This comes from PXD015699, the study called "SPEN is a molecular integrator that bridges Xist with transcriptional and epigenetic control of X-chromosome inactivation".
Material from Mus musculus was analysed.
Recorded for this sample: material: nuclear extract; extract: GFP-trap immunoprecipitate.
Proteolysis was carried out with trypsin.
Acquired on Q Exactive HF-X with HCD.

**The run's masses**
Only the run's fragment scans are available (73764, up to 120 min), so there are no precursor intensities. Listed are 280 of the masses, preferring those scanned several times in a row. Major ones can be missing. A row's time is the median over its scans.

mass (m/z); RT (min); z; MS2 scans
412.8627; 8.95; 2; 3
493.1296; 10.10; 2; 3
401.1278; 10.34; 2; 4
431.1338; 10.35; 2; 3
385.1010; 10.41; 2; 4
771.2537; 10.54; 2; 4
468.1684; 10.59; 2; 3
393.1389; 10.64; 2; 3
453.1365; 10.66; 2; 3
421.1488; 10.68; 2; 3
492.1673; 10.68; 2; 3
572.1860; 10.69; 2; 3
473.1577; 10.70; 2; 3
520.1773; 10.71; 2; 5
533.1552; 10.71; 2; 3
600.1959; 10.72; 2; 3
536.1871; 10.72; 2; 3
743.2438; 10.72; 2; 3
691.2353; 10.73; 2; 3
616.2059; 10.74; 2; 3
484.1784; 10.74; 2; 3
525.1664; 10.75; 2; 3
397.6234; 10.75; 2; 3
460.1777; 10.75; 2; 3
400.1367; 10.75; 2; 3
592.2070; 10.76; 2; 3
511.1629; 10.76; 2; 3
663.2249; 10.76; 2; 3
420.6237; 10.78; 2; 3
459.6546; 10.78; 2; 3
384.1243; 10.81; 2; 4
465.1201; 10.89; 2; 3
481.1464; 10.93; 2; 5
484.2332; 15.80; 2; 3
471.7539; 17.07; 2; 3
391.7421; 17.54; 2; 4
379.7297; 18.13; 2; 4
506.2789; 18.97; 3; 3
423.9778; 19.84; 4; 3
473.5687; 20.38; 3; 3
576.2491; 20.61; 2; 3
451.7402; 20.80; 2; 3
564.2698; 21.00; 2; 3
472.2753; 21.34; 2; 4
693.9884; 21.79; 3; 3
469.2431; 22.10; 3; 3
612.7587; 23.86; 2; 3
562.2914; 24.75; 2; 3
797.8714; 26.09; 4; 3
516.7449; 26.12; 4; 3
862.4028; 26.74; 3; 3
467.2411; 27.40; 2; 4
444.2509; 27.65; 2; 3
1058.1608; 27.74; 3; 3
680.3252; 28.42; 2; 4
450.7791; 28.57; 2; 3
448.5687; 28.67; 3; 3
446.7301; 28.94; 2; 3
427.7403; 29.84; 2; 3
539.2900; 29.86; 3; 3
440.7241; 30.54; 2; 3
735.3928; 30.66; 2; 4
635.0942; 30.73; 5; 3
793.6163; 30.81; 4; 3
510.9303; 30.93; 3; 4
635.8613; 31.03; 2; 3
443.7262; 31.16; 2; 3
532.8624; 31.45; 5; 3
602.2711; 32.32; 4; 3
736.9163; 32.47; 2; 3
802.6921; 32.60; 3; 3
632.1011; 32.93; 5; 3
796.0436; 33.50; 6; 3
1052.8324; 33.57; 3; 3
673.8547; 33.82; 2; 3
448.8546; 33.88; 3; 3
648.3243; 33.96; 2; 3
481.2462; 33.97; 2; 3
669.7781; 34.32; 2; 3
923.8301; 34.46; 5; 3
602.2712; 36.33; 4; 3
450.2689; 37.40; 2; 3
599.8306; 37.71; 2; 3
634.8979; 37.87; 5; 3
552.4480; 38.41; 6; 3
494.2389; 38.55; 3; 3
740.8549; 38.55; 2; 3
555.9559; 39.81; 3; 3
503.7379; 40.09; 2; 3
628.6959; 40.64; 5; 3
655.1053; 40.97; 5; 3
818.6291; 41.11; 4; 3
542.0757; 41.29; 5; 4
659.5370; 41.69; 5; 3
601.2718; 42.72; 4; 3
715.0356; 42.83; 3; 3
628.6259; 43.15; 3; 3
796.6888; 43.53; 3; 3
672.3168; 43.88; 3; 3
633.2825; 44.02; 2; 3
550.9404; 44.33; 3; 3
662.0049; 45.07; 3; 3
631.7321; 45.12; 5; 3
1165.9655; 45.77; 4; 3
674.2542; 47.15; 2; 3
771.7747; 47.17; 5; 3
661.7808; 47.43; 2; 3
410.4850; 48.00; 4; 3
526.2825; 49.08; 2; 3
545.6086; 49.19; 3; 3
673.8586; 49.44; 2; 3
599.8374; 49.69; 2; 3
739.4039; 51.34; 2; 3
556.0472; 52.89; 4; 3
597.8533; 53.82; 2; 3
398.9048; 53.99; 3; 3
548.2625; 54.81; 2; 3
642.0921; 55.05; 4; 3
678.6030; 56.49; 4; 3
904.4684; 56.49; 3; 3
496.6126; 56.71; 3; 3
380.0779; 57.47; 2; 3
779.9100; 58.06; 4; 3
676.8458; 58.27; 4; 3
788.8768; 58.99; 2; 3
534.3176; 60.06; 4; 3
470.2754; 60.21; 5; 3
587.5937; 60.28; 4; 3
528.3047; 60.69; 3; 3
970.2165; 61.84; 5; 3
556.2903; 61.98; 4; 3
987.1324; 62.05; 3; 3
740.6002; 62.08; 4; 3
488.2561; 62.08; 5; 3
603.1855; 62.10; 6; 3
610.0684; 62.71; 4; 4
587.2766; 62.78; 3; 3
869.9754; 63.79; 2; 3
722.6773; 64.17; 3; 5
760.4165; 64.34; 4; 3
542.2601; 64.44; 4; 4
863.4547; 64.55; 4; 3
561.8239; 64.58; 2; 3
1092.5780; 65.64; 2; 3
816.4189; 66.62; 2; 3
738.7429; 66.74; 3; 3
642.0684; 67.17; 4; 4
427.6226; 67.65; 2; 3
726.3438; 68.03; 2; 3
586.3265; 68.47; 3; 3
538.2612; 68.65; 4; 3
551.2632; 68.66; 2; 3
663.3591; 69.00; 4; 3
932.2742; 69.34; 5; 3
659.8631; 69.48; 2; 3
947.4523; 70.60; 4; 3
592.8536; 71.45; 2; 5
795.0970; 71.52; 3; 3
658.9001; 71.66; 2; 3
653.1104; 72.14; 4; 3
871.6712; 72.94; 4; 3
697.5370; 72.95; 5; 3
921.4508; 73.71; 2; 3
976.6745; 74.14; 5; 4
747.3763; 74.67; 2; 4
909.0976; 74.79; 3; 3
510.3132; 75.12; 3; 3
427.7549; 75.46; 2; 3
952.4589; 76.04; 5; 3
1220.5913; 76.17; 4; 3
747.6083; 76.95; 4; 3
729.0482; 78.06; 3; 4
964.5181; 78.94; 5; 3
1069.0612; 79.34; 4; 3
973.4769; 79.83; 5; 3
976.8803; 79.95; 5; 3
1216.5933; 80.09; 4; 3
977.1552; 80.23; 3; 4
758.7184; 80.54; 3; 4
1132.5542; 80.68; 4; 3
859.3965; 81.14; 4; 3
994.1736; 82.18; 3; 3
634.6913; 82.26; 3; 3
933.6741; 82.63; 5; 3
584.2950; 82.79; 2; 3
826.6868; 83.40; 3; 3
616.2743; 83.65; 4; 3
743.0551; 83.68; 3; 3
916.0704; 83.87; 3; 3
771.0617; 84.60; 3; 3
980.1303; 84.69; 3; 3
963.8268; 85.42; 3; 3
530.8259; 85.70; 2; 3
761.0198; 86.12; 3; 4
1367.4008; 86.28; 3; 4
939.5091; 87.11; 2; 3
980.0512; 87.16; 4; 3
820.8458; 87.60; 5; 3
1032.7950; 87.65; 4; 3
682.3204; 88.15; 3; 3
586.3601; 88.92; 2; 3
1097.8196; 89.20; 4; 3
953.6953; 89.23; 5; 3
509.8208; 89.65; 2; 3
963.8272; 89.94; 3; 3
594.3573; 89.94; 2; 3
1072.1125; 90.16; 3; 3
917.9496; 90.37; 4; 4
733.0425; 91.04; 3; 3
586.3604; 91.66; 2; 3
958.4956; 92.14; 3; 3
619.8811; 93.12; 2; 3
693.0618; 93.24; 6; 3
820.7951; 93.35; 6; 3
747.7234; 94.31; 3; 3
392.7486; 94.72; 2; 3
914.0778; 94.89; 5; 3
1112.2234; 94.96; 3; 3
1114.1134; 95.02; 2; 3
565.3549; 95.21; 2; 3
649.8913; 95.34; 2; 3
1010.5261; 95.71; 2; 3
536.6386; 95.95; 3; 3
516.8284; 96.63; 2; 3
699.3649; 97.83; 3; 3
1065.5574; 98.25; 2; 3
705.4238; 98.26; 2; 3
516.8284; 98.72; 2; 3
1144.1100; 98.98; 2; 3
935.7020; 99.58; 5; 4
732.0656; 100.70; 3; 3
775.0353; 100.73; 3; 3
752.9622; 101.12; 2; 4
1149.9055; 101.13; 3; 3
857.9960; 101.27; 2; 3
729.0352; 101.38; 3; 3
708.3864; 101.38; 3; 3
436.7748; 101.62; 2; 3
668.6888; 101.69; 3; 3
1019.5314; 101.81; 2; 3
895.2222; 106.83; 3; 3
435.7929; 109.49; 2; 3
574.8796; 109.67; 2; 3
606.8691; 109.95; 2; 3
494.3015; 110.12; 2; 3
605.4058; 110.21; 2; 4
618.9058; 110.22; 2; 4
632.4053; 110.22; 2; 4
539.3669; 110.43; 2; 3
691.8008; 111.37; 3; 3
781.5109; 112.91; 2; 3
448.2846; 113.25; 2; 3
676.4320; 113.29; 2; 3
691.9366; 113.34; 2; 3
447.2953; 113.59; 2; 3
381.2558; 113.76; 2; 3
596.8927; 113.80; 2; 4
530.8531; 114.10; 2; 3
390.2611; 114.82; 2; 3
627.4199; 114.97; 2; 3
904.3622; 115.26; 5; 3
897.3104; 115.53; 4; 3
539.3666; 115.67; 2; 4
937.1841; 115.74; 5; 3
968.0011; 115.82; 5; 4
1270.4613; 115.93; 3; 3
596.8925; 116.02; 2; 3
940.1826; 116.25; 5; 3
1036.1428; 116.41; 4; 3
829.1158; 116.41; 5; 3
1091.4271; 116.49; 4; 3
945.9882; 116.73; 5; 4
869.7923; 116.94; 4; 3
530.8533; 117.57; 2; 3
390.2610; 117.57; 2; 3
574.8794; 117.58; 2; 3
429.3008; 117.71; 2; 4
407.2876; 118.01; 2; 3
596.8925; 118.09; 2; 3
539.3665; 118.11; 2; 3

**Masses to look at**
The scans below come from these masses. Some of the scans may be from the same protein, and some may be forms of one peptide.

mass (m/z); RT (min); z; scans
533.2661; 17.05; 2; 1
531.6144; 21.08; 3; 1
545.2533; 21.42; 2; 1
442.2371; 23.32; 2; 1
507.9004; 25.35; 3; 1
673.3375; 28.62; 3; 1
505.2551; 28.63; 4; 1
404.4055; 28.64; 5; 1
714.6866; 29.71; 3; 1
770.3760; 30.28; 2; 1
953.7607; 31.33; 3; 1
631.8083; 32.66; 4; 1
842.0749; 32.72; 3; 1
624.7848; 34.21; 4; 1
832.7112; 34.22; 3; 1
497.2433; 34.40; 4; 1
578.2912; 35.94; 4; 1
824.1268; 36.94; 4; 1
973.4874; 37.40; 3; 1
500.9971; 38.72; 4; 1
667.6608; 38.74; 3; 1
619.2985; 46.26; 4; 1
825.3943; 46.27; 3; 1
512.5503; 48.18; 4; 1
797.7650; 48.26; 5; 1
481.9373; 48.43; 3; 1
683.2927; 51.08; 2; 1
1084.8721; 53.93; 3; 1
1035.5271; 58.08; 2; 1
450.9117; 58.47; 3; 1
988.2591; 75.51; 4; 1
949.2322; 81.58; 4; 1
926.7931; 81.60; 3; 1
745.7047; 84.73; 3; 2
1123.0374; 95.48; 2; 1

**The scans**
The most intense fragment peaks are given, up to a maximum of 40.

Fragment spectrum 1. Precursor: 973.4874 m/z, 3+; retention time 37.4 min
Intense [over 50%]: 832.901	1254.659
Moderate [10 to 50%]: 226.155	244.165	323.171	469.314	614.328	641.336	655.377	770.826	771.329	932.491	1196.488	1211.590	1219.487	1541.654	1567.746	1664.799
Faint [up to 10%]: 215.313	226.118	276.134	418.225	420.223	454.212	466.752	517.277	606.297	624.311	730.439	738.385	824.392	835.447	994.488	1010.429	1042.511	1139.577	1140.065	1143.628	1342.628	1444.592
What each peak is:
internal-QP 226.118
y2-H2O 226.155
y2 244.165
internal-QPP 323.171
b7++ 418.225
internal-QPPP 420.223
internal-PPQM 454.212
b8++ 466.752
y4 469.314
internal-PPPPQ 517.277
y12++ 606.297
internal-PPPPPQ 614.328
b5-NH3 624.311
b5 641.336
y6 655.377
b6 738.385
y16-NH3++ 824.392
y16++ 832.901
b7 835.447
b8 932.491
y20++ 1042.511
y12 1211.590
b11 1254.659
y13 1342.628
y15 1567.746
y16 1664.799
Ranking:
- KQQQQPPPPPQPPQMPEGSADGEPKPK (prob. 0.90)

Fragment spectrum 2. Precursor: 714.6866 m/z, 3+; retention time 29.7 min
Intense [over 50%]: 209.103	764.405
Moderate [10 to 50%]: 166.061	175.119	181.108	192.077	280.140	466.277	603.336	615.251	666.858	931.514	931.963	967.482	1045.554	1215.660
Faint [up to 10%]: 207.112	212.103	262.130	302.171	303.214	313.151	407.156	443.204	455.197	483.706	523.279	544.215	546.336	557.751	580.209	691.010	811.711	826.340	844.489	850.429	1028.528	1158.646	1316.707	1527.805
What each peak is:
y1 175.119
a2 181.108
b2 209.103
internal-PN 212.103
b3-H2O 262.130
b3 280.140
y4++ 302.171
y2 303.214
internal-PNT 313.151
internal-AYGD 407.156
b4 443.204
b9-H2O++ 455.197
y3 466.277
b10-H2O++ 483.706
y8++ 523.279
y4 603.336
b6 615.251
y18+++ 691.010
y13++ 764.405
y15++ 850.429
y7 931.514
y16++ 931.963
y17++ 967.482
y8-NH3 1028.528
y8 1045.554
y9 1158.646
y10 1215.660
y11 1316.707
y13 1527.805
Ranking:
- AHAYGDPNTGLNSQLHYKR (prob. 0.99)

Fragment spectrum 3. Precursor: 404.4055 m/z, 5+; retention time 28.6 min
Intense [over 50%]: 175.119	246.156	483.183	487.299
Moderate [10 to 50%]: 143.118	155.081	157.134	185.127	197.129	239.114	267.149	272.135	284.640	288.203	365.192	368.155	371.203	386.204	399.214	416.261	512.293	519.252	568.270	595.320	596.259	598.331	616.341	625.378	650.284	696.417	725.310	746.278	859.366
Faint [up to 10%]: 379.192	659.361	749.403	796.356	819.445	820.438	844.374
What each peak is:
y1 175.119
y2 246.156
internal-VRD 371.203
y5 519.252
b5-NH3 595.320
b8-H2O 819.445
b8-NH3 820.438
y8 844.374
Ranking:
- QIVRDPGAHSLGHMGTDAR (prob. 0.90)
Apparently also in the isolation window: THEDIEAQIR (3+, m/z 404.54): b2 239.114, y2 288.203, b3 368.155, y3 416.261, b4 483.183, y4 487.299, y5 616.341, b6 725.310

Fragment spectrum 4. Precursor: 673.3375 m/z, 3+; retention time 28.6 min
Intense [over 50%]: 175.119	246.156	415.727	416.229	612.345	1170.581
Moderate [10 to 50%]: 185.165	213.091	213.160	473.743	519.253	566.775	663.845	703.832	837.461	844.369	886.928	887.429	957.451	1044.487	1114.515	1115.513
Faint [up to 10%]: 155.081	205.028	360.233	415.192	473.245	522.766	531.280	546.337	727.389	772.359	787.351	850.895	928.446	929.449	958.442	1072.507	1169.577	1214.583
The same neutral mass as scan 3, in a different charge state and at about the same time. Shared peaks include scan 3's y1, y2, y5 and y8.
What each peak is:
internal-PG 155.081
y1 175.119
internal-IV-CO 185.165
internal-IV 213.160
y2 246.156
y5 519.253
b10-NH3++ 522.766
b10++ 531.280
b5 612.345
y14++ 703.832
y7 787.351
b8 837.461
y8 844.369
b17++ 886.928
b17++ iso1 887.429
y9 957.451
y10 1044.487
Ranking:
- QIVRDPGAHSLGHMGTDAR (prob. 0.99)

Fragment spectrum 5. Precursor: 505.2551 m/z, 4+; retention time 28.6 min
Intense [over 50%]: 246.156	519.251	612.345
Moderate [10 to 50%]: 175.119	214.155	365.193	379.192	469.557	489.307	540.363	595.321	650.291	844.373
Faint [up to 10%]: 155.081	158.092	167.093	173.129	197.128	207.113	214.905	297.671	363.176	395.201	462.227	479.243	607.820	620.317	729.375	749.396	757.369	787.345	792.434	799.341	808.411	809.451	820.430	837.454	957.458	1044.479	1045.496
The same neutral mass as scan 3, at another charge and at about the same time. The peaks in common include scan 3's y1, y2, y5 and y8.
What each peak is:
internal-PG 155.081
y1-NH3 158.092
y1 175.119
a2 214.155
y2 246.156
b5-H2O++ 297.671
internal-PGAH 363.176
internal-HSLG 395.201
y4 462.227
y14+++ 469.557
b9-NH3++ 479.243
y5 519.251
b5-NH3 595.321
b12-NH3++ 607.820
b5 612.345
y6 650.291
b7-NH3 749.396
y7 787.345
b8-NH3 820.430
b8 837.454
y8 844.373
y9 957.458
y10 1044.479
Ranking:
- QIVRDPGAHSLGHMGTDAR (prob. 0.99)

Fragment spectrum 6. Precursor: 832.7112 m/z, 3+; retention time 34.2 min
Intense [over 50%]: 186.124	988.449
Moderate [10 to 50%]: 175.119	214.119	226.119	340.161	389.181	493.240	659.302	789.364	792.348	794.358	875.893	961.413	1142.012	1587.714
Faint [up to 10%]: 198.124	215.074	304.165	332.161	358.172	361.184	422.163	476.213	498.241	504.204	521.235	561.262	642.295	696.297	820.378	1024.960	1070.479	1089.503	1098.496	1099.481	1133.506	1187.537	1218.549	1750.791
What each peak is:
y1 175.119
a2 186.124
internal-PQ-CO 198.124
b2 214.119
internal-PQ 226.119
y2 304.165
b4-H2O 340.161
b4 358.172
y3 361.184
internal-YPQ 389.181
internal-QYPS 476.213
a5 493.240
y4 498.241
b5-NH3 504.204
b5 521.235
y6 642.295
y7 789.364
y15++ 794.358
y16++ 875.893
y9 961.413
y18++ 988.449
y10 1089.503
y20++ 1098.496
y21++ 1142.012
y11 1218.549
y15 1587.714
y16 1750.791
Ranking:
- NVSGYPQYPSGQEKGDFGSHGER (prob. 0.99)

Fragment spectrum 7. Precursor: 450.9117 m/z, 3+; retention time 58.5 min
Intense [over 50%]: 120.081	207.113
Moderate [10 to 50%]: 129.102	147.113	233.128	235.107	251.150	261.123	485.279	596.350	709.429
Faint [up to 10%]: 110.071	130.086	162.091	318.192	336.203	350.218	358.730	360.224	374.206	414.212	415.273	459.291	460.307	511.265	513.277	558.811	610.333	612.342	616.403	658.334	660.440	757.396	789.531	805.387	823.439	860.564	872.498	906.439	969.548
What each peak is:
immonium H 110.071
immonium F 120.081
y1-H2O 129.102
y1-NH3 130.086
y1 147.113
a2 207.113
internal-PY-CO 233.128
b2 235.107
internal-IH 251.150
internal-PY 261.123
internal-HVV 336.203
internal-IHV 350.218
y3 360.224
internal-PYI 374.206
internal-YIH 414.212
y4 459.291
y8++ 485.279
internal-PYIH 511.265
internal-YIHV 513.277
y9++ 558.811
y5 596.350
internal-PYIHV 610.333
y6 709.429
y7 872.498
y8 969.548
Ranking:
- SFFPYIHVVNK (prob. 0.99)

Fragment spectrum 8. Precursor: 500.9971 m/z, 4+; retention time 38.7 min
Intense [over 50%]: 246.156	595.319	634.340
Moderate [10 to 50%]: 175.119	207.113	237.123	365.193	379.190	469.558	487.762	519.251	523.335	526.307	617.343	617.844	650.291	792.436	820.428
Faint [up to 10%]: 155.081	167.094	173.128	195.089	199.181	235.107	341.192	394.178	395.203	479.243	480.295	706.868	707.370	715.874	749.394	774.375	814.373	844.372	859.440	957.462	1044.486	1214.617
Relative to scan 4, this peptide measures about 17.03 Da lighter. The peaks in common include scan 4's y1, y2, y5, y8, y9 and y10. Moved by the same mass: scan 4's b5 to 595.319, b8 to 820.428.
What each peak is:
internal-PG 155.081
internal-GH-CO 167.094
y1 175.119
internal-GH 195.089
b2-H2O 207.113
y2 246.156
y7++ 394.178
internal-HSLG 395.203
y14+++ 469.558
b9++ 479.243
b4 480.295
y5 519.251
b5 595.319
y6 650.291
b7 749.394
a8 792.436
b8 820.428
y8 844.372
y9 957.462
y10 1044.486
b12 1214.617
Ranking:
- [-17.0265]-QIVRDPGAHSLGHMGTDAR (prob. 0.99)

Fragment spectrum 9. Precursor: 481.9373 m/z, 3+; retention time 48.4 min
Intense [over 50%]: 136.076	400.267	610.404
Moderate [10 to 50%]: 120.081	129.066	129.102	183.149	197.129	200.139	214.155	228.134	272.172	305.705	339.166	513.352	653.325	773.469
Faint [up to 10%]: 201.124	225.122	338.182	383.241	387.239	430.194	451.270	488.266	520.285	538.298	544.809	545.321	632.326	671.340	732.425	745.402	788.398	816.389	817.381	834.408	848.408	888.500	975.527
What each peak is:
y1-H2O 129.102
immonium Y 136.076
internal-IN-CO 200.139
internal-LS 201.124
a2 214.155
b2-NH3 225.122
internal-IN 228.134
y5++ 305.705
b3-H2O 338.182
b3-NH3 339.166
y3-NH3 383.241
y6++ 387.239
y3 400.267
internal-NLSD 430.194
b4-H2O 451.270
y8++ 488.266
y4 513.352
b5-H2O 538.298
y9++ 544.809
y5 610.404
b6-H2O 653.325
b6 671.340
y6 773.469
b7-H2O 816.389
b7-NH3 817.381
b7 834.408
y7 888.500
y8 975.527
Ranking:
- QINLSDYPIPRK (prob. 0.99)

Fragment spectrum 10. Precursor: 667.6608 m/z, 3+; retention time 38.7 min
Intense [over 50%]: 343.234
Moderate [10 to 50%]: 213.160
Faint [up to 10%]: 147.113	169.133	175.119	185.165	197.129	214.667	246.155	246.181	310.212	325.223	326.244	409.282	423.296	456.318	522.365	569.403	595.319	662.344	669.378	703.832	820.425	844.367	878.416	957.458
The same neutral mass as scan 8, at another charge and at about the same time. Recurring here: that scan's b5, b8, y1, y2, y8 and y9.
What each peak is:
y1 175.119
a2 197.129
y2 246.155
b5 595.319
y14++ 703.832
b8 820.425
y8 844.367
b17++ 878.416
y9 957.458
Ranking:
- [-17.0265]-QIVRDPGAHSLGHMGTDAR (prob. 0.90)

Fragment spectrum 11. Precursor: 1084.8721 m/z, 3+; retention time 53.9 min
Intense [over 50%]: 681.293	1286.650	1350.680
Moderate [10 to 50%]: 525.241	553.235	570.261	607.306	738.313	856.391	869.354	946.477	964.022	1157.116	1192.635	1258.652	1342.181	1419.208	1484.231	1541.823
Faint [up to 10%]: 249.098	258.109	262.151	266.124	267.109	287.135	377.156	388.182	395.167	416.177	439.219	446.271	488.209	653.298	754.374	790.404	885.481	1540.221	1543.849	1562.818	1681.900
What each peak is:
internal-EH-H2O 249.098
internal-QE 258.109
y2 262.151
internal-HQ 266.124
internal-EH 267.109
b3 287.135
internal-QEH-H2O 377.156
a4 388.182
internal-QEH 395.167
b4 416.177
y4 446.271
a5 525.241
b5 553.235
a6 653.298
b6 681.293
b7 738.313
y7 790.404
b17++ 856.391
b8 869.354
y18++ 964.022
y22++ 1157.116
y23++ 1192.635
y25++ 1286.650
y26-NH3++ 1342.181
y26++ 1350.680
y27++ 1419.208
y14 1541.823
Ranking:
- SAQEHQGMASGLEGTARPNILVSQTNELASR (prob. 0.90)

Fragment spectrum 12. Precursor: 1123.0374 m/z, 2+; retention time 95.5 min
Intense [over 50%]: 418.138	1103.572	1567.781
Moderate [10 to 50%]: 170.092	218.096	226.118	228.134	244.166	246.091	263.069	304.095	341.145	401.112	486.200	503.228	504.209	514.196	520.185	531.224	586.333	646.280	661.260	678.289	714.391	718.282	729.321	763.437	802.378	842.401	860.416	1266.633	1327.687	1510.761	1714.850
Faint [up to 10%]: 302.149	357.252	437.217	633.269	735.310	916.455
What each peak is:
a2 218.096
internal-PQ 226.118
y2 244.166
b2 246.091
internal-FGP 302.149
internal-MGD 304.095
internal-PQD 341.145
y3 357.252
b4-NH3 401.112
b4 418.138
a5 503.228
internal-YPQD 504.209
b5-NH3 514.196
b5 531.224
internal-PQDYAA 646.280
b6-NH3 661.260
b6 678.289
b7-NH3 718.282
b7 735.310
y7 763.437
y10 1103.572
y11 1266.633
y13 1510.761
y14 1567.781
y15 1714.850
Ranking:
- NMGDLFGPFYPQDYAATLPK (prob. 0.99)

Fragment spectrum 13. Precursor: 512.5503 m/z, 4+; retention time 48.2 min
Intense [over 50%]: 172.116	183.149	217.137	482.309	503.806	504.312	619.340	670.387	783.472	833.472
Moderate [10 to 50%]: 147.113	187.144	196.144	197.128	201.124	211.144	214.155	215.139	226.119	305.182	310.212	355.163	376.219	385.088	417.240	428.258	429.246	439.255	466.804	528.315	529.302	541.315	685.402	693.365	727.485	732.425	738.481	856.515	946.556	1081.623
What each peak is:
y1 147.113
b4 429.246
b5 528.315
y9++ 541.315
y7 856.515
y9 1081.623
Ranking:
- TKQAVPIVEPQEPEIKLK (prob. 0.90)

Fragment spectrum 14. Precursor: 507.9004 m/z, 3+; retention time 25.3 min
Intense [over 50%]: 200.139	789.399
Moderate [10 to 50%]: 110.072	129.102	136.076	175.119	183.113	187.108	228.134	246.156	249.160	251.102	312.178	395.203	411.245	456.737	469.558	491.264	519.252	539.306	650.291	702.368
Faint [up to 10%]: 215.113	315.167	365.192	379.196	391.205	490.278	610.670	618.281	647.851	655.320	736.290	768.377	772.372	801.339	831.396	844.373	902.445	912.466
Against scan 4, the neutral mass is about 496.31 Da lighter. The peaks in common include that scan's y1, y2, y5 and y8.
What each peak is:
immonium H 110.072
y1 175.119
y2 246.156
internal-HSLG 395.203
y14+++ 469.558
y5 519.252
y12-NH3++ 618.281
y6 650.291
y8 844.373
Ranking:
- DPGAHSLGHMGTDAR (prob. 0.90)
Apparently also in the isolation window: NLSYQVHR (2+, m/z 508.77): b2 228.134, y2 312.178, b3 315.167, y3 411.245, y4 539.306, y5 702.368, y6 789.399

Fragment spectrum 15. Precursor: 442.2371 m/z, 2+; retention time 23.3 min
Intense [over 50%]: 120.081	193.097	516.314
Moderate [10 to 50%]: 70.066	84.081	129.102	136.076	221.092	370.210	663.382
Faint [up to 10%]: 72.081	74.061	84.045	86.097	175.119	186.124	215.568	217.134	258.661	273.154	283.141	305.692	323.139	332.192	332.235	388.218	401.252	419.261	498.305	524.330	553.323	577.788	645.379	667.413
What each peak is:
immonium P 70.066
immonium K-NH3 84.081
immonium F 120.081
y1-H2O 129.102
immonium Y 136.076
internal-GK 186.124
a2 193.097
b2 221.092
y5++ 258.661
internal-SGK 273.154
y6++ 332.192
internal-PSGK 370.210
y4-H2O 401.252
y4 419.261
y5-H2O 498.305
y5 516.314
y6 663.382
Ranking:
- GYFPSGKK (prob. 0.98)

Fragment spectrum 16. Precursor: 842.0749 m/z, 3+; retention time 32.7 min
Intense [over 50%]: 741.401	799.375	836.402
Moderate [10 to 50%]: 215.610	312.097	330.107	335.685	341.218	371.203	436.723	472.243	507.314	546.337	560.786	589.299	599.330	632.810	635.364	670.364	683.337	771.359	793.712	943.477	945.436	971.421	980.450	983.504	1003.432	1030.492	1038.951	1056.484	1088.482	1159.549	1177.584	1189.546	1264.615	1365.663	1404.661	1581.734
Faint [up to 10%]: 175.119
What each peak is:
b8++ 335.685
b9++ 371.203
b10++ 436.723
b11++ 472.243
y9++ 560.786
y10++ 589.299
b7 599.330
y11++ 632.810
y5 635.364
b8 670.364
y12++ 683.337
b9 741.401
b17++ 771.359
prec-NH3+++ 836.402
b11 943.477
b20++ 945.436
y8 983.504
b13 1159.549
y10 1177.584
b24++ 1189.546
y11 1264.615
y12 1365.663
b16 1404.661
y14 1581.734
Ranking:
- RGTAAAAAAMASETSGHQGYQGFRK (prob. 0.99)

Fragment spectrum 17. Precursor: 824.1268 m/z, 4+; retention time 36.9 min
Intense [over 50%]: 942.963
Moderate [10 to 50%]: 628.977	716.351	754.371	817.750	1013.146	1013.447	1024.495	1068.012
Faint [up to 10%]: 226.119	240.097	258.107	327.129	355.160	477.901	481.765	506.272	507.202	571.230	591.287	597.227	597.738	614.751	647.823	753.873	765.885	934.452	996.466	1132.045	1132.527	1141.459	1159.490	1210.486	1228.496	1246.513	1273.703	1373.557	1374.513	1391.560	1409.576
What each peak is:
internal-PQ 226.119
b2-H2O 240.097
b2 258.107
b3-H2O 327.129
internal-PQE 355.160
y12+++ 477.901
y4 506.272
b9-H2O++ 507.202
internal-PQEVH 591.287
b11-H2O++ 614.751
y16+++ 628.977
y11++ 647.823
y12++ 716.351
y13++ 765.885
y16-NH3++ 934.452
y16++ 942.963
y17++ 1024.495
y18++ 1068.012
y19++ 1132.045
b10-H2O 1141.459
b11-H2O 1228.496
b11 1246.513
b12-H2O 1391.560
b12 1409.576
Ranking:
- EQSSYHGNQQSYPQEVHSSSRIEEFSPR (prob. 0.90)

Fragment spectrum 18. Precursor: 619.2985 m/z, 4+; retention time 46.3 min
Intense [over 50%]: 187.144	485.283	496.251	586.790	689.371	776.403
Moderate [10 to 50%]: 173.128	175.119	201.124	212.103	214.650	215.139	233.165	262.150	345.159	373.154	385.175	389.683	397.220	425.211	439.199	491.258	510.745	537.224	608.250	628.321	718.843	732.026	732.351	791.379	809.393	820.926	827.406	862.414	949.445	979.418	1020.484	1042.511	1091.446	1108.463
What each peak is:
y1 175.119
a4 397.220
b4 425.211
y4 491.258
b5 496.251
y9++ 510.745
y5 628.321
y13++ 718.843
y6 791.379
b8-H2O 809.393
b8 827.406
y7 862.414
y8 949.445
y9 1020.484
Ranking:
- SSLHAPFSPNSESLASAYHTNTR (prob. 0.99)

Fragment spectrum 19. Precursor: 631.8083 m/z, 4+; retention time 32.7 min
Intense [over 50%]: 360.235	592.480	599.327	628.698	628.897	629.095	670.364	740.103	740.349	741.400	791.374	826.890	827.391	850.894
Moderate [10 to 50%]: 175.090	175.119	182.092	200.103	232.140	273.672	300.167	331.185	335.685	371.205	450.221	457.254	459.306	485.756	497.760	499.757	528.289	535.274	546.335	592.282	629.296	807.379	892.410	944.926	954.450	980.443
Same neutral mass as scan 16, at another charge and at about the same time. Recurring here: scan 16's b7, b8, b8++, b9 and b9++.
What each peak is:
b7++ 300.167
b8++ 335.685
b9++ 371.205
b5 457.254
b6 528.289
b7 599.327
b8 670.364
b9 741.400
y14++ 791.374
y15++ 826.890
y15++ iso1 827.391
y16++ 892.410
y18-H2O++ 954.450
Ranking:
- RGTAAAAAAMASETSGHQGYQGFRK (prob. 0.90)

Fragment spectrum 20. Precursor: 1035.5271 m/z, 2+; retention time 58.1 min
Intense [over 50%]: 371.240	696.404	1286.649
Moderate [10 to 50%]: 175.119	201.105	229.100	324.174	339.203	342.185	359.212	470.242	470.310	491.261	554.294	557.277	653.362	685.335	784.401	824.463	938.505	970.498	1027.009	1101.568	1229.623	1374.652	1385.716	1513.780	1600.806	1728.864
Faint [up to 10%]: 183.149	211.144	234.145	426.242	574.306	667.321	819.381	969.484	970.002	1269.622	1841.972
What each peak is:
y1 175.119
internal-PL-CO 183.149
a2 201.105
internal-PL 211.144
b2 229.100
b3-H2O 324.174
internal-PLQ 339.203
b3 342.185
y3 371.240
b4 470.242
y4 470.310
internal-PLQSQ 554.294
b5 557.277
internal-PLQSQV 653.362
b6-H2O 667.321
b6 685.335
y6 696.404
b7 784.401
y7 824.463
y8 938.505
b9 969.484
y17++ 970.002
y17++ iso1 970.498
prec-NH3++ 1027.009
y9 1101.568
y10 1229.623
y11-NH3 1269.622
y11 1286.649
b12 1374.652
y12 1385.716
y13 1513.780
y14 1600.806
y15 1728.864
Ranking:
- MPLQSQVGQYNQPEVPVR (prob. 0.99)

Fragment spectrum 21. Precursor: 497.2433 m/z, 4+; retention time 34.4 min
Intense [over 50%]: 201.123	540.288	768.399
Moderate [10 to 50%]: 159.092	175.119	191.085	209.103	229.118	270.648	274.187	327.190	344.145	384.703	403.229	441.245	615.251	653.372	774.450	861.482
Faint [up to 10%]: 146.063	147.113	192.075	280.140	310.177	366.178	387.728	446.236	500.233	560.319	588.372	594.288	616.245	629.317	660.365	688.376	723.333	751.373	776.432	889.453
Against scan 2, this peptide measures about 156.09 Da lighter. The peaks in common include scan 2's b2, b3 and b6. Shifted by that mass: that scan's y3 to 310.177 (y2 here), y8 to 889.453 (y7 here).
What each peak is:
y1 147.113
b2 209.103
b3 280.140
y2 310.177
y4 560.319
b6 615.251
y11-NH3++ 629.317
y5 688.376
y7 889.453
Ranking:
- AHAYGDPNTGLNSQLHYK (prob. 0.90)

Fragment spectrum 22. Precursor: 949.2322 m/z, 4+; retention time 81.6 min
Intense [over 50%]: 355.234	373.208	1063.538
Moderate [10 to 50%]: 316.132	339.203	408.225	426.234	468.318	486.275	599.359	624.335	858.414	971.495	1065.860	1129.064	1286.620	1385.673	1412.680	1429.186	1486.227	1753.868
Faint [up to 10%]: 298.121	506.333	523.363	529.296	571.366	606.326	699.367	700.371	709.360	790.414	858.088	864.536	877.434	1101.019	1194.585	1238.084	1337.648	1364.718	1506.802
What each peak is:
internal-PSM-H2O 298.121
internal-PSM 316.132
internal-PQL 339.203
b3 355.234
y3 373.208
internal-PQLS 426.234
b4 468.318
internal-LQLM 486.275
y5 529.296
a5 571.366
b5 599.359
internal-PQLSPT 624.335
y21+++ 709.360
y25+++ 858.088
y19++ 971.495
y21++ 1063.538
y31+++ 1065.860
y22++ 1129.064
y23++ 1194.585
y24++ 1238.084
y25++ 1286.620
y13 1364.718
y27++ 1385.673
y28++ 1429.186
y15 1506.802
Ranking:
- ILQLMPQLSPTPSMMPSPNSHAAGFKGFGLEGVPEK (prob. 0.90)

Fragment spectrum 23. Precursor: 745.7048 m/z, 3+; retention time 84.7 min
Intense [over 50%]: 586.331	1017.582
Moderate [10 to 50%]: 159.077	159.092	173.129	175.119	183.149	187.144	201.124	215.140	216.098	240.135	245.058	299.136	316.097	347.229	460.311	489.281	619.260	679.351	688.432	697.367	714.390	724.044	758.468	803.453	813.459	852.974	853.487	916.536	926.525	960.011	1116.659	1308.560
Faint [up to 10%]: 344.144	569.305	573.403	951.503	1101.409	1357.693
What each peak is:
b2 159.077
b4-H2O 299.136
internal-LDD 344.144
y3 347.229
y4 460.311
y5 573.403
y6 688.432
y7 803.453
y8 916.536
y9 1017.582
y10 1116.659
Ranking:
- SASANSAEAGGDTVTLDDILSLK (prob. 0.90)

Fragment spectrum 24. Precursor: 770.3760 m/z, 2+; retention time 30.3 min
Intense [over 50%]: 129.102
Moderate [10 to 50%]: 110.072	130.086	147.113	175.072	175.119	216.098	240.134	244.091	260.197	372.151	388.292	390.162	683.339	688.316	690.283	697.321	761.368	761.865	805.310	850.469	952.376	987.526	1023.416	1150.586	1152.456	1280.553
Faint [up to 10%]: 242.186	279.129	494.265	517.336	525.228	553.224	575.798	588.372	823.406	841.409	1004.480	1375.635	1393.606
What each peak is:
immonium H 110.072
y1-H2O 129.102
y1-NH3 130.086
y1 147.113
b2 175.072
internal-SQ 216.098
y2-H2O 242.186
b3-H2O 244.091
y2 260.197
b4-H2O 372.151
y3 388.292
b4 390.162
y8++ 494.265
y4 517.336
a5 525.228
b5 553.224
y9++ 575.798
y5 588.372
y11++ 683.339
b12-H2O++ 688.316
b6 690.283
b12++ 697.321
prec-H2O++ 761.368
prec-NH3++ 761.865
b7 805.310
y7 850.469
b8 952.376
y8 987.526
b9 1023.416
y9 1150.586
b10 1152.456
b11 1280.553
b12-H2O 1375.635
Ranking:
- SSSQYHDFAEKLK (prob. 0.99)

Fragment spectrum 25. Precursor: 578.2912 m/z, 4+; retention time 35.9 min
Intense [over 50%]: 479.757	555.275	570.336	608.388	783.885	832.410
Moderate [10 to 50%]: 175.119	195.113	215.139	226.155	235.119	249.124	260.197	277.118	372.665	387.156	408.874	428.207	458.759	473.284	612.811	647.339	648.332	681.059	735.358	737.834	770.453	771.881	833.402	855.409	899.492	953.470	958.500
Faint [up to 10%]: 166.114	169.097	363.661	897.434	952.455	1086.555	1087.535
What each peak is:
y2++ 166.114
y1 175.119
internal-PP 195.113
internal-FE-CO 249.124
internal-FE 277.118
y11+++ 408.874
y9++ 479.757
y16+++ 555.275
y11++ 612.811
b5 647.339
y12++ 648.332
y14++ 735.358
y15++ 783.885
y16++ 832.410
y18++ 953.470
y9 958.500
b10 1086.555
Ranking:
- KFEIEPPSSAHEPGGSLSERR (prob. 0.99)
Apparently also in the isolation window: QRPLLPKETVPAVQR (3+, m/z 578.01): y4 473.284, y5 570.336, b5 608.388, y7 770.453, y8 899.492

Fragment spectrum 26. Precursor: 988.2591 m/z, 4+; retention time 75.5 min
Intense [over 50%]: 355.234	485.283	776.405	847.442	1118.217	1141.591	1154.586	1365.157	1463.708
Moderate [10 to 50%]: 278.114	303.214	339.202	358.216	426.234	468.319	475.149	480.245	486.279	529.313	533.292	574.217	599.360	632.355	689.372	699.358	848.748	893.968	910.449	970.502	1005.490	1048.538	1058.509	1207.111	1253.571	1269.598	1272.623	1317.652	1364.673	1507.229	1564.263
Compared with scan 22, the neutral mass is about 156.11 Da heavier. The peaks in common include scan 22's b3, b4 and b5. Moved by the same mass, divided by the ion's charge: that scan's y3 to 529.313 (y4 here), y21++ to 1141.591 (y22++ here), y22++ to 1207.111 (y23++ here), y23++ to 1272.623 (y24++ here), y25++ to 1364.673 (y26++ here).
What each peak is:
y2 303.214
internal-PQL 339.202
b3 355.234
internal-PQLS 426.234
b4 468.319
internal-LQLM 486.279
y4 529.313
b5 599.360
y24+++ 848.748
y22++ 1141.591
y23++ 1207.111
y24++ 1272.623
b25++ 1317.652
y26++ 1364.673
y28++ 1463.708
y29++ 1507.229
Ranking:
- ILQLMPQLSPTPSMMPSPNSHAAGFKGFGLEGVPEKR (prob. 0.90)

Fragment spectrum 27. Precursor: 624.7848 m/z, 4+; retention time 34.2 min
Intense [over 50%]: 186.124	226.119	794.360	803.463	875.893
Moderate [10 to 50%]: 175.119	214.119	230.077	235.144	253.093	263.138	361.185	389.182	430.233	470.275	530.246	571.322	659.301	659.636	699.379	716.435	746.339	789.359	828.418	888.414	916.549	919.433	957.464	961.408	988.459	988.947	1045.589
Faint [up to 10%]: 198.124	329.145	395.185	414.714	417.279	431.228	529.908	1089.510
Same neutral mass as scan 6, in a different charge state and at about the same time. Recurring here: scan 6's y1, y3, y7, y9, y10, y15++, y16++ and y18++.
What each peak is:
y1 175.119
a2 186.124
internal-PQ-CO 198.124
b2 214.119
internal-PQ 226.119
y3 361.185
internal-YPQ 389.182
y7++ 395.185
y15+++ 529.908
y15+++ iso1 530.246
y18+++ 659.301
y18+++ iso1 659.636
b7 746.339
y7 789.359
y15++ 794.360
y16++ 875.893
y9 961.408
y18++ 988.459
y10 1089.510
Ranking:
- NVSGYPQYPSGQEKGDFGSHGER (prob. 0.90)

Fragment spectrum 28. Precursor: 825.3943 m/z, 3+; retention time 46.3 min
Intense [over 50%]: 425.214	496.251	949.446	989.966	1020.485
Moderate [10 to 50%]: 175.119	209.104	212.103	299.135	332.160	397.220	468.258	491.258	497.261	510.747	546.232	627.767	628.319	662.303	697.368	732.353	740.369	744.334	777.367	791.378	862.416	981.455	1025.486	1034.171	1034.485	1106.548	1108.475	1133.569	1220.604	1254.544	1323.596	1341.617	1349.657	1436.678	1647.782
The same neutral mass as scan 18, at another charge and at about the same time. Recurring here: scan 18's y1, y4, y5, y6, y7, y8, y9 and y9++.
What each peak is:
y1 175.119
internal-HA 209.104
internal-PN 212.103
internal-SPN 299.135
internal-PFS 332.160
a4 397.220
b4 425.214
a5 468.258
y4 491.258
b5 496.251
y9++ 510.747
y5 628.319
b13-H2O++ 662.303
b7 740.369
y6 791.378
y7 862.416
y8 949.446
y18-NH3++ 981.455
y18++ 989.966
y9 1020.485
y19++ 1025.486
y10 1133.569
y11 1220.604
b13-H2O 1323.596
b13 1341.617
y12 1349.657
y13 1436.678
y15 1647.782
Ranking:
- SSLHAPFSPNSESLASAYHTNTR (prob. 0.99)

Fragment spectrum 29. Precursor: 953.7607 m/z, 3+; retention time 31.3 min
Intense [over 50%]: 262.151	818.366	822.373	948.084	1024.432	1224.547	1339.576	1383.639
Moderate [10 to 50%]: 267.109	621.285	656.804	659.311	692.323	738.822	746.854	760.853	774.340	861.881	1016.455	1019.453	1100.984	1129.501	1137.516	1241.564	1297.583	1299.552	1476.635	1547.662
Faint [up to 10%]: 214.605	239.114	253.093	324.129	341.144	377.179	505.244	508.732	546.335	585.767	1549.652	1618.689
What each peak is:
a2 239.114
internal-HD 253.093
y2 262.151
b2 267.109
internal-AHD 324.129
internal-PQD 341.144
y3 377.179
b9++ 508.732
b11++ 585.767
b12++ 621.285
b13++ 656.804
y6 659.311
b14++ 692.323
y13++ 738.822
b15++ 760.853
y14++ 774.340
b16++ 818.366
y7 822.373
b17++ 861.881
prec-NH3+++ 948.084
b9 1016.455
b20++ 1019.453
y9 1024.432
b21++ 1100.984
b22++ 1129.501
y10 1137.516
y11 1224.547
b12 1241.564
y12 1339.576
b14 1383.639
y13 1476.635
y14 1547.662
Ranking:
- HETYRGNASPGAAAHDSISDYGPQDSR (prob. 0.99)

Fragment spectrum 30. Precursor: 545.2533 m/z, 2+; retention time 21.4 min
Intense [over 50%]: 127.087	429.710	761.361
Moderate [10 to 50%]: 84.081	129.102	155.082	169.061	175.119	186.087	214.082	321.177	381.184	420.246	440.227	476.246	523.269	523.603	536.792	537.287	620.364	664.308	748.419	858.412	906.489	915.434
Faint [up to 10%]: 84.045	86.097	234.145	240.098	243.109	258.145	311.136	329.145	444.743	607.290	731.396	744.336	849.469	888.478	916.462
What each peak is:
immonium Q-NH3 84.045
immonium K-NH3 84.081
y1-H2O 129.102
b3-H2O 214.082
y2-NH3 258.145
b4-H2O 311.136
b4 329.145
y7++ 381.184
y8++ 429.710
y4 476.246
y5 607.290
y6 664.308
y7-NH3 744.336
y7 761.361
y8 858.412
y9 915.434
Ranking:
- SSGPPGMSNQK (prob. 0.99)

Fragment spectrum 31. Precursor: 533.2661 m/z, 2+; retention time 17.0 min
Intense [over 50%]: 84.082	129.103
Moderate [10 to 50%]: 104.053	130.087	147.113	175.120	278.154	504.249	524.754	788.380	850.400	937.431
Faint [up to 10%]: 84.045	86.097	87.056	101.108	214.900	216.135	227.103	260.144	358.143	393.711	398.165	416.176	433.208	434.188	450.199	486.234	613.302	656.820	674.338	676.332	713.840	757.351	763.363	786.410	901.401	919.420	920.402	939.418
What each peak is:
immonium E-H2O 84.045
immonium K-NH3 84.082
a1 101.108
immonium M 104.053
y1-H2O 129.103
y1-NH3 130.087
y1 147.113
b2 216.135
internal-PE 227.103
y2-H2O 260.144
y2 278.154
internal-PEM 358.143
y4-H2O 486.234
y4 504.249
prec-NH3++ 524.754
y6 676.332
y7 763.363
b8 788.380
y8 850.400
b9 919.420
y9-NH3 920.402
y9 937.431
Ranking:
- KSSSTAPEMK (prob. 0.99)

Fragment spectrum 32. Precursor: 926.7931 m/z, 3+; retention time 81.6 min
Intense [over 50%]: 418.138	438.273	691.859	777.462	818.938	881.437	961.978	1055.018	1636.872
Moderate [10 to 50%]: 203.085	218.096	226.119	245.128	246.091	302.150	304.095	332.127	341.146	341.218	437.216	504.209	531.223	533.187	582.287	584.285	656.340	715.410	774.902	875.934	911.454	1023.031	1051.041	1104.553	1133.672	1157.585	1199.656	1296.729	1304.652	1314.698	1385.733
Against scan 12, the neutral mass is about 533.30 Da heavier. Recurring here: that scan's b2, b4 and b5. Moved by the same mass: scan 12's y2 to 777.462 (y7 here), y7 to 1296.729 (y12 here), y10 to 1636.872 (y15 here).
What each peak is:
a2 218.096
internal-PQ 226.119
internal-PF 245.128
b2 246.091
internal-FGP 302.150
internal-MGD 304.095
internal-PQD 341.146
y3 341.218
b4 418.138
y4 438.273
internal-YPQD 504.209
b5 531.223
y7 777.462
y15++ 818.938
y19++ 1051.041
y11 1133.672
y12 1296.729
y15 1636.872
Ranking:
- NMGDLFGPFYPQDYAATLPKNPPPK (prob. 0.90)
Apparently also in the isolation window: AMELKPLNVSNNALVWTASDYADGEAKVEQLAVR (4+, m/z 926.48): b2 203.085, b3 332.127, y6 715.410, y12 1314.698, y13 1385.733

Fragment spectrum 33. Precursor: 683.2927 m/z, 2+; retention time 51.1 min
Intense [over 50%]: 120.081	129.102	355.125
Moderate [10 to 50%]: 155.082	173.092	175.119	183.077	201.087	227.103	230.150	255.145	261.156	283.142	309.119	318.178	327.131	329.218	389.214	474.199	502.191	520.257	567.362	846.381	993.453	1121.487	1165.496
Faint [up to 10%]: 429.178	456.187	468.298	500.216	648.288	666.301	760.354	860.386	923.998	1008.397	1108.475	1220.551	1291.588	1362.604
What each peak is:
immonium F 120.081
y1-H2O 129.102
a2 173.092
b2-H2O 183.077
b2 201.087
y2 261.156
y3 318.178
internal-YY 327.131
b4-H2O 355.125
y4 389.214
internal-FYY 474.199
b5-H2O 502.191
y5 520.257
y7 846.381
y8 993.453
y9 1108.475
y10 1165.496
Ranking:
- EAGDFYYMAGNK (prob. 0.99)

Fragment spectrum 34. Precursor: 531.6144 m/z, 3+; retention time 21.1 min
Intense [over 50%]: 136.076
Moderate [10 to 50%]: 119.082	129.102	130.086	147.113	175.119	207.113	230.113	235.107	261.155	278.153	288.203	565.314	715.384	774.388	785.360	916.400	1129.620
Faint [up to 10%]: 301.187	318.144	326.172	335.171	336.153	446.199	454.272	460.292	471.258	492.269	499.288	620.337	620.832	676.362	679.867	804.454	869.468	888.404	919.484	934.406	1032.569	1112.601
What each peak is:
y1-H2O 129.102
y1-NH3 130.086
immonium Y 136.076
y1 147.113
a2 207.113
internal-TQ 230.113
b2 235.107
y2 261.155
b3-H2O 318.144
internal-PLD 326.172
b3 336.153
b4-H2O 446.199
y4 460.292
y10++ 565.314
y11-H2O++ 620.337
y11-NH3++ 620.832
y6 676.362
y12++ 679.867
y13++ 715.384
y7 804.454
y8 919.484
y9 1032.569
y10-NH3 1112.601
y10 1129.620
Ranking:
- YATQPLDKTDAKNK (prob. 0.99)

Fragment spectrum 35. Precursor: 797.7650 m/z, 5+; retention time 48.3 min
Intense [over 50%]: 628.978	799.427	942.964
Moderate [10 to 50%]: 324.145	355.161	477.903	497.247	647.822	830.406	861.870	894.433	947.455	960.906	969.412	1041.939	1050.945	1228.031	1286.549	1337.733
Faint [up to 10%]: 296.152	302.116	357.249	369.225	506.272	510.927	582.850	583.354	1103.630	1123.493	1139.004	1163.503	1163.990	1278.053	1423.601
Relative to scan 17, this peptide measures about 691.31 Da heavier. Recurring here: that scan's y4, y11++, y12+++, y16++ and y16+++.
What each peak is:
b2 302.116
internal-PQE 355.161
y12+++ 477.903
y4 506.272
y13+++ 510.927
y16+++ 628.978
y11++ 647.822
y14++ 830.406
b14++ 861.870
y15++ 894.433
y16++ 942.964
b16-NH3++ 960.906
b16++ 969.412
b17-H2O++ 1041.939
b17++ 1050.945
b9 1123.493
b19++ 1163.503
b20++ 1228.031
b10 1286.549
b11 1423.601
Ranking:
- [+42.0106]-MQSFREQSSYHGNQQSYPQEVHSSSRIEEFSPR (prob. 0.90)

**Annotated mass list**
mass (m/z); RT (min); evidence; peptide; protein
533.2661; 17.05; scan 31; KSSSTAPEMK; Tcf20
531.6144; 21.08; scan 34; YATQPLDKTDAKNK; Tcf20
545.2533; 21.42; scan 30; SSGPPGMSNQK; Tcf20
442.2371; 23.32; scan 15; GYFPSGKK; Tcf20
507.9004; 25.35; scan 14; DPGAHSLGHMGTDAR; Tcf20
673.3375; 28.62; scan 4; QIVRDPGAHSLGHMGTDAR; Tcf20
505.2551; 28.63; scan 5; QIVRDPGAHSLGHMGTDAR; Tcf20
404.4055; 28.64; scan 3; QIVRDPGAHSLGHMGTDAR; Tcf20
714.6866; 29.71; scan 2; AHAYGDPNTGLNSQLHYKR; Tcf20
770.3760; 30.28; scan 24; SSSQYHDFAEKLK; Tcf20
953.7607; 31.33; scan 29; HETYRGNASPGAAAHDSISDYGPQDSR; Tcf20
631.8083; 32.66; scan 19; RGTAAAAAAMASETSGHQGYQGFRK; Tcf20
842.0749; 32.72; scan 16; RGTAAAAAAMASETSGHQGYQGFRK; Tcf20
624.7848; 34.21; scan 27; NVSGYPQYPSGQEKGDFGSHGER; Tcf20
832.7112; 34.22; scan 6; NVSGYPQYPSGQEKGDFGSHGER; Tcf20
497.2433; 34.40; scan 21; AHAYGDPNTGLNSQLHYK; Tcf20
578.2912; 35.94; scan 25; KFEIEPPSSAHEPGGSLSERR; Tcf20
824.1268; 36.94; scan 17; EQSSYHGNQQSYPQEVHSSSRIEEFSPR; Tcf20
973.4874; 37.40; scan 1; KQQQQPPPPPQPPQMPEGSADGEPKPK; Tcf20
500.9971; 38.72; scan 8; [-17.0265]-QIVRDPGAHSLGHMGTDAR; Tcf20
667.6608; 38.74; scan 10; [-17.0265]-QIVRDPGAHSLGHMGTDAR; Tcf20
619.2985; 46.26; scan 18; SSLHAPFSPNSESLASAYHTNTR; Tcf20
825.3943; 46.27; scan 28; SSLHAPFSPNSESLASAYHTNTR; Tcf20
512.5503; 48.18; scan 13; TKQAVPIVEPQEPEIKLK; Tcf20
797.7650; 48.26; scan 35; [+42.0106]-MQSFREQSSYHGNQQSYPQEVHSSSRIEEFSPR; Tcf20
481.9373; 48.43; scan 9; QINLSDYPIPRK; Tcf20
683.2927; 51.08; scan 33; EAGDFYYMAGNK; Tcf20
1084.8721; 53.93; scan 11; SAQEHQGMASGLEGTARPNILVSQTNELASR; Tcf20
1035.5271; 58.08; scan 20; MPLQSQVGQYNQPEVPVR; Tcf20
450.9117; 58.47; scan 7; SFFPYIHVVNK; Tcf20
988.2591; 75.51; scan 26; ILQLMPQLSPTPSMMPSPNSHAAGFKGFGLEGVPEKR; Tcf20
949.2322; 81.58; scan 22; ILQLMPQLSPTPSMMPSPNSHAAGFKGFGLEGVPEK; Tcf20
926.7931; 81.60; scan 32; NMGDLFGPFYPQDYAATLPKNPPPK; Tcf20
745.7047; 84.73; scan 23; SASANSAEAGGDTVTLDDILSLK; Tcf20
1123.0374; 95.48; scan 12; NMGDLFGPFYPQDYAATLPK; Tcf20

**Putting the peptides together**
- Scans 1, 2, 3, 4, 5, 6, 7, 8, 9, 10, 11, 12, 13, 14, 15, 16, 17, 18, 19, 20, 21, 22, 23, 24, 25, 26, 27, 28, 29, 30, 31, 32, 33, 34 and 35: 28 peptides of Transcription factor 20 (Tcf20, Q9EPQ8). These scans cover residues 1-33, 59-95, 366-383, 439-475, 749-771, 800-830, 852-893, 904-922, 986-1012, 1033-1045, 1074-1115, 1228-1238, 1395-1417, 1560-1567, 1580-1606, 1626-1668 and 1744-1768 of its 1987 residues.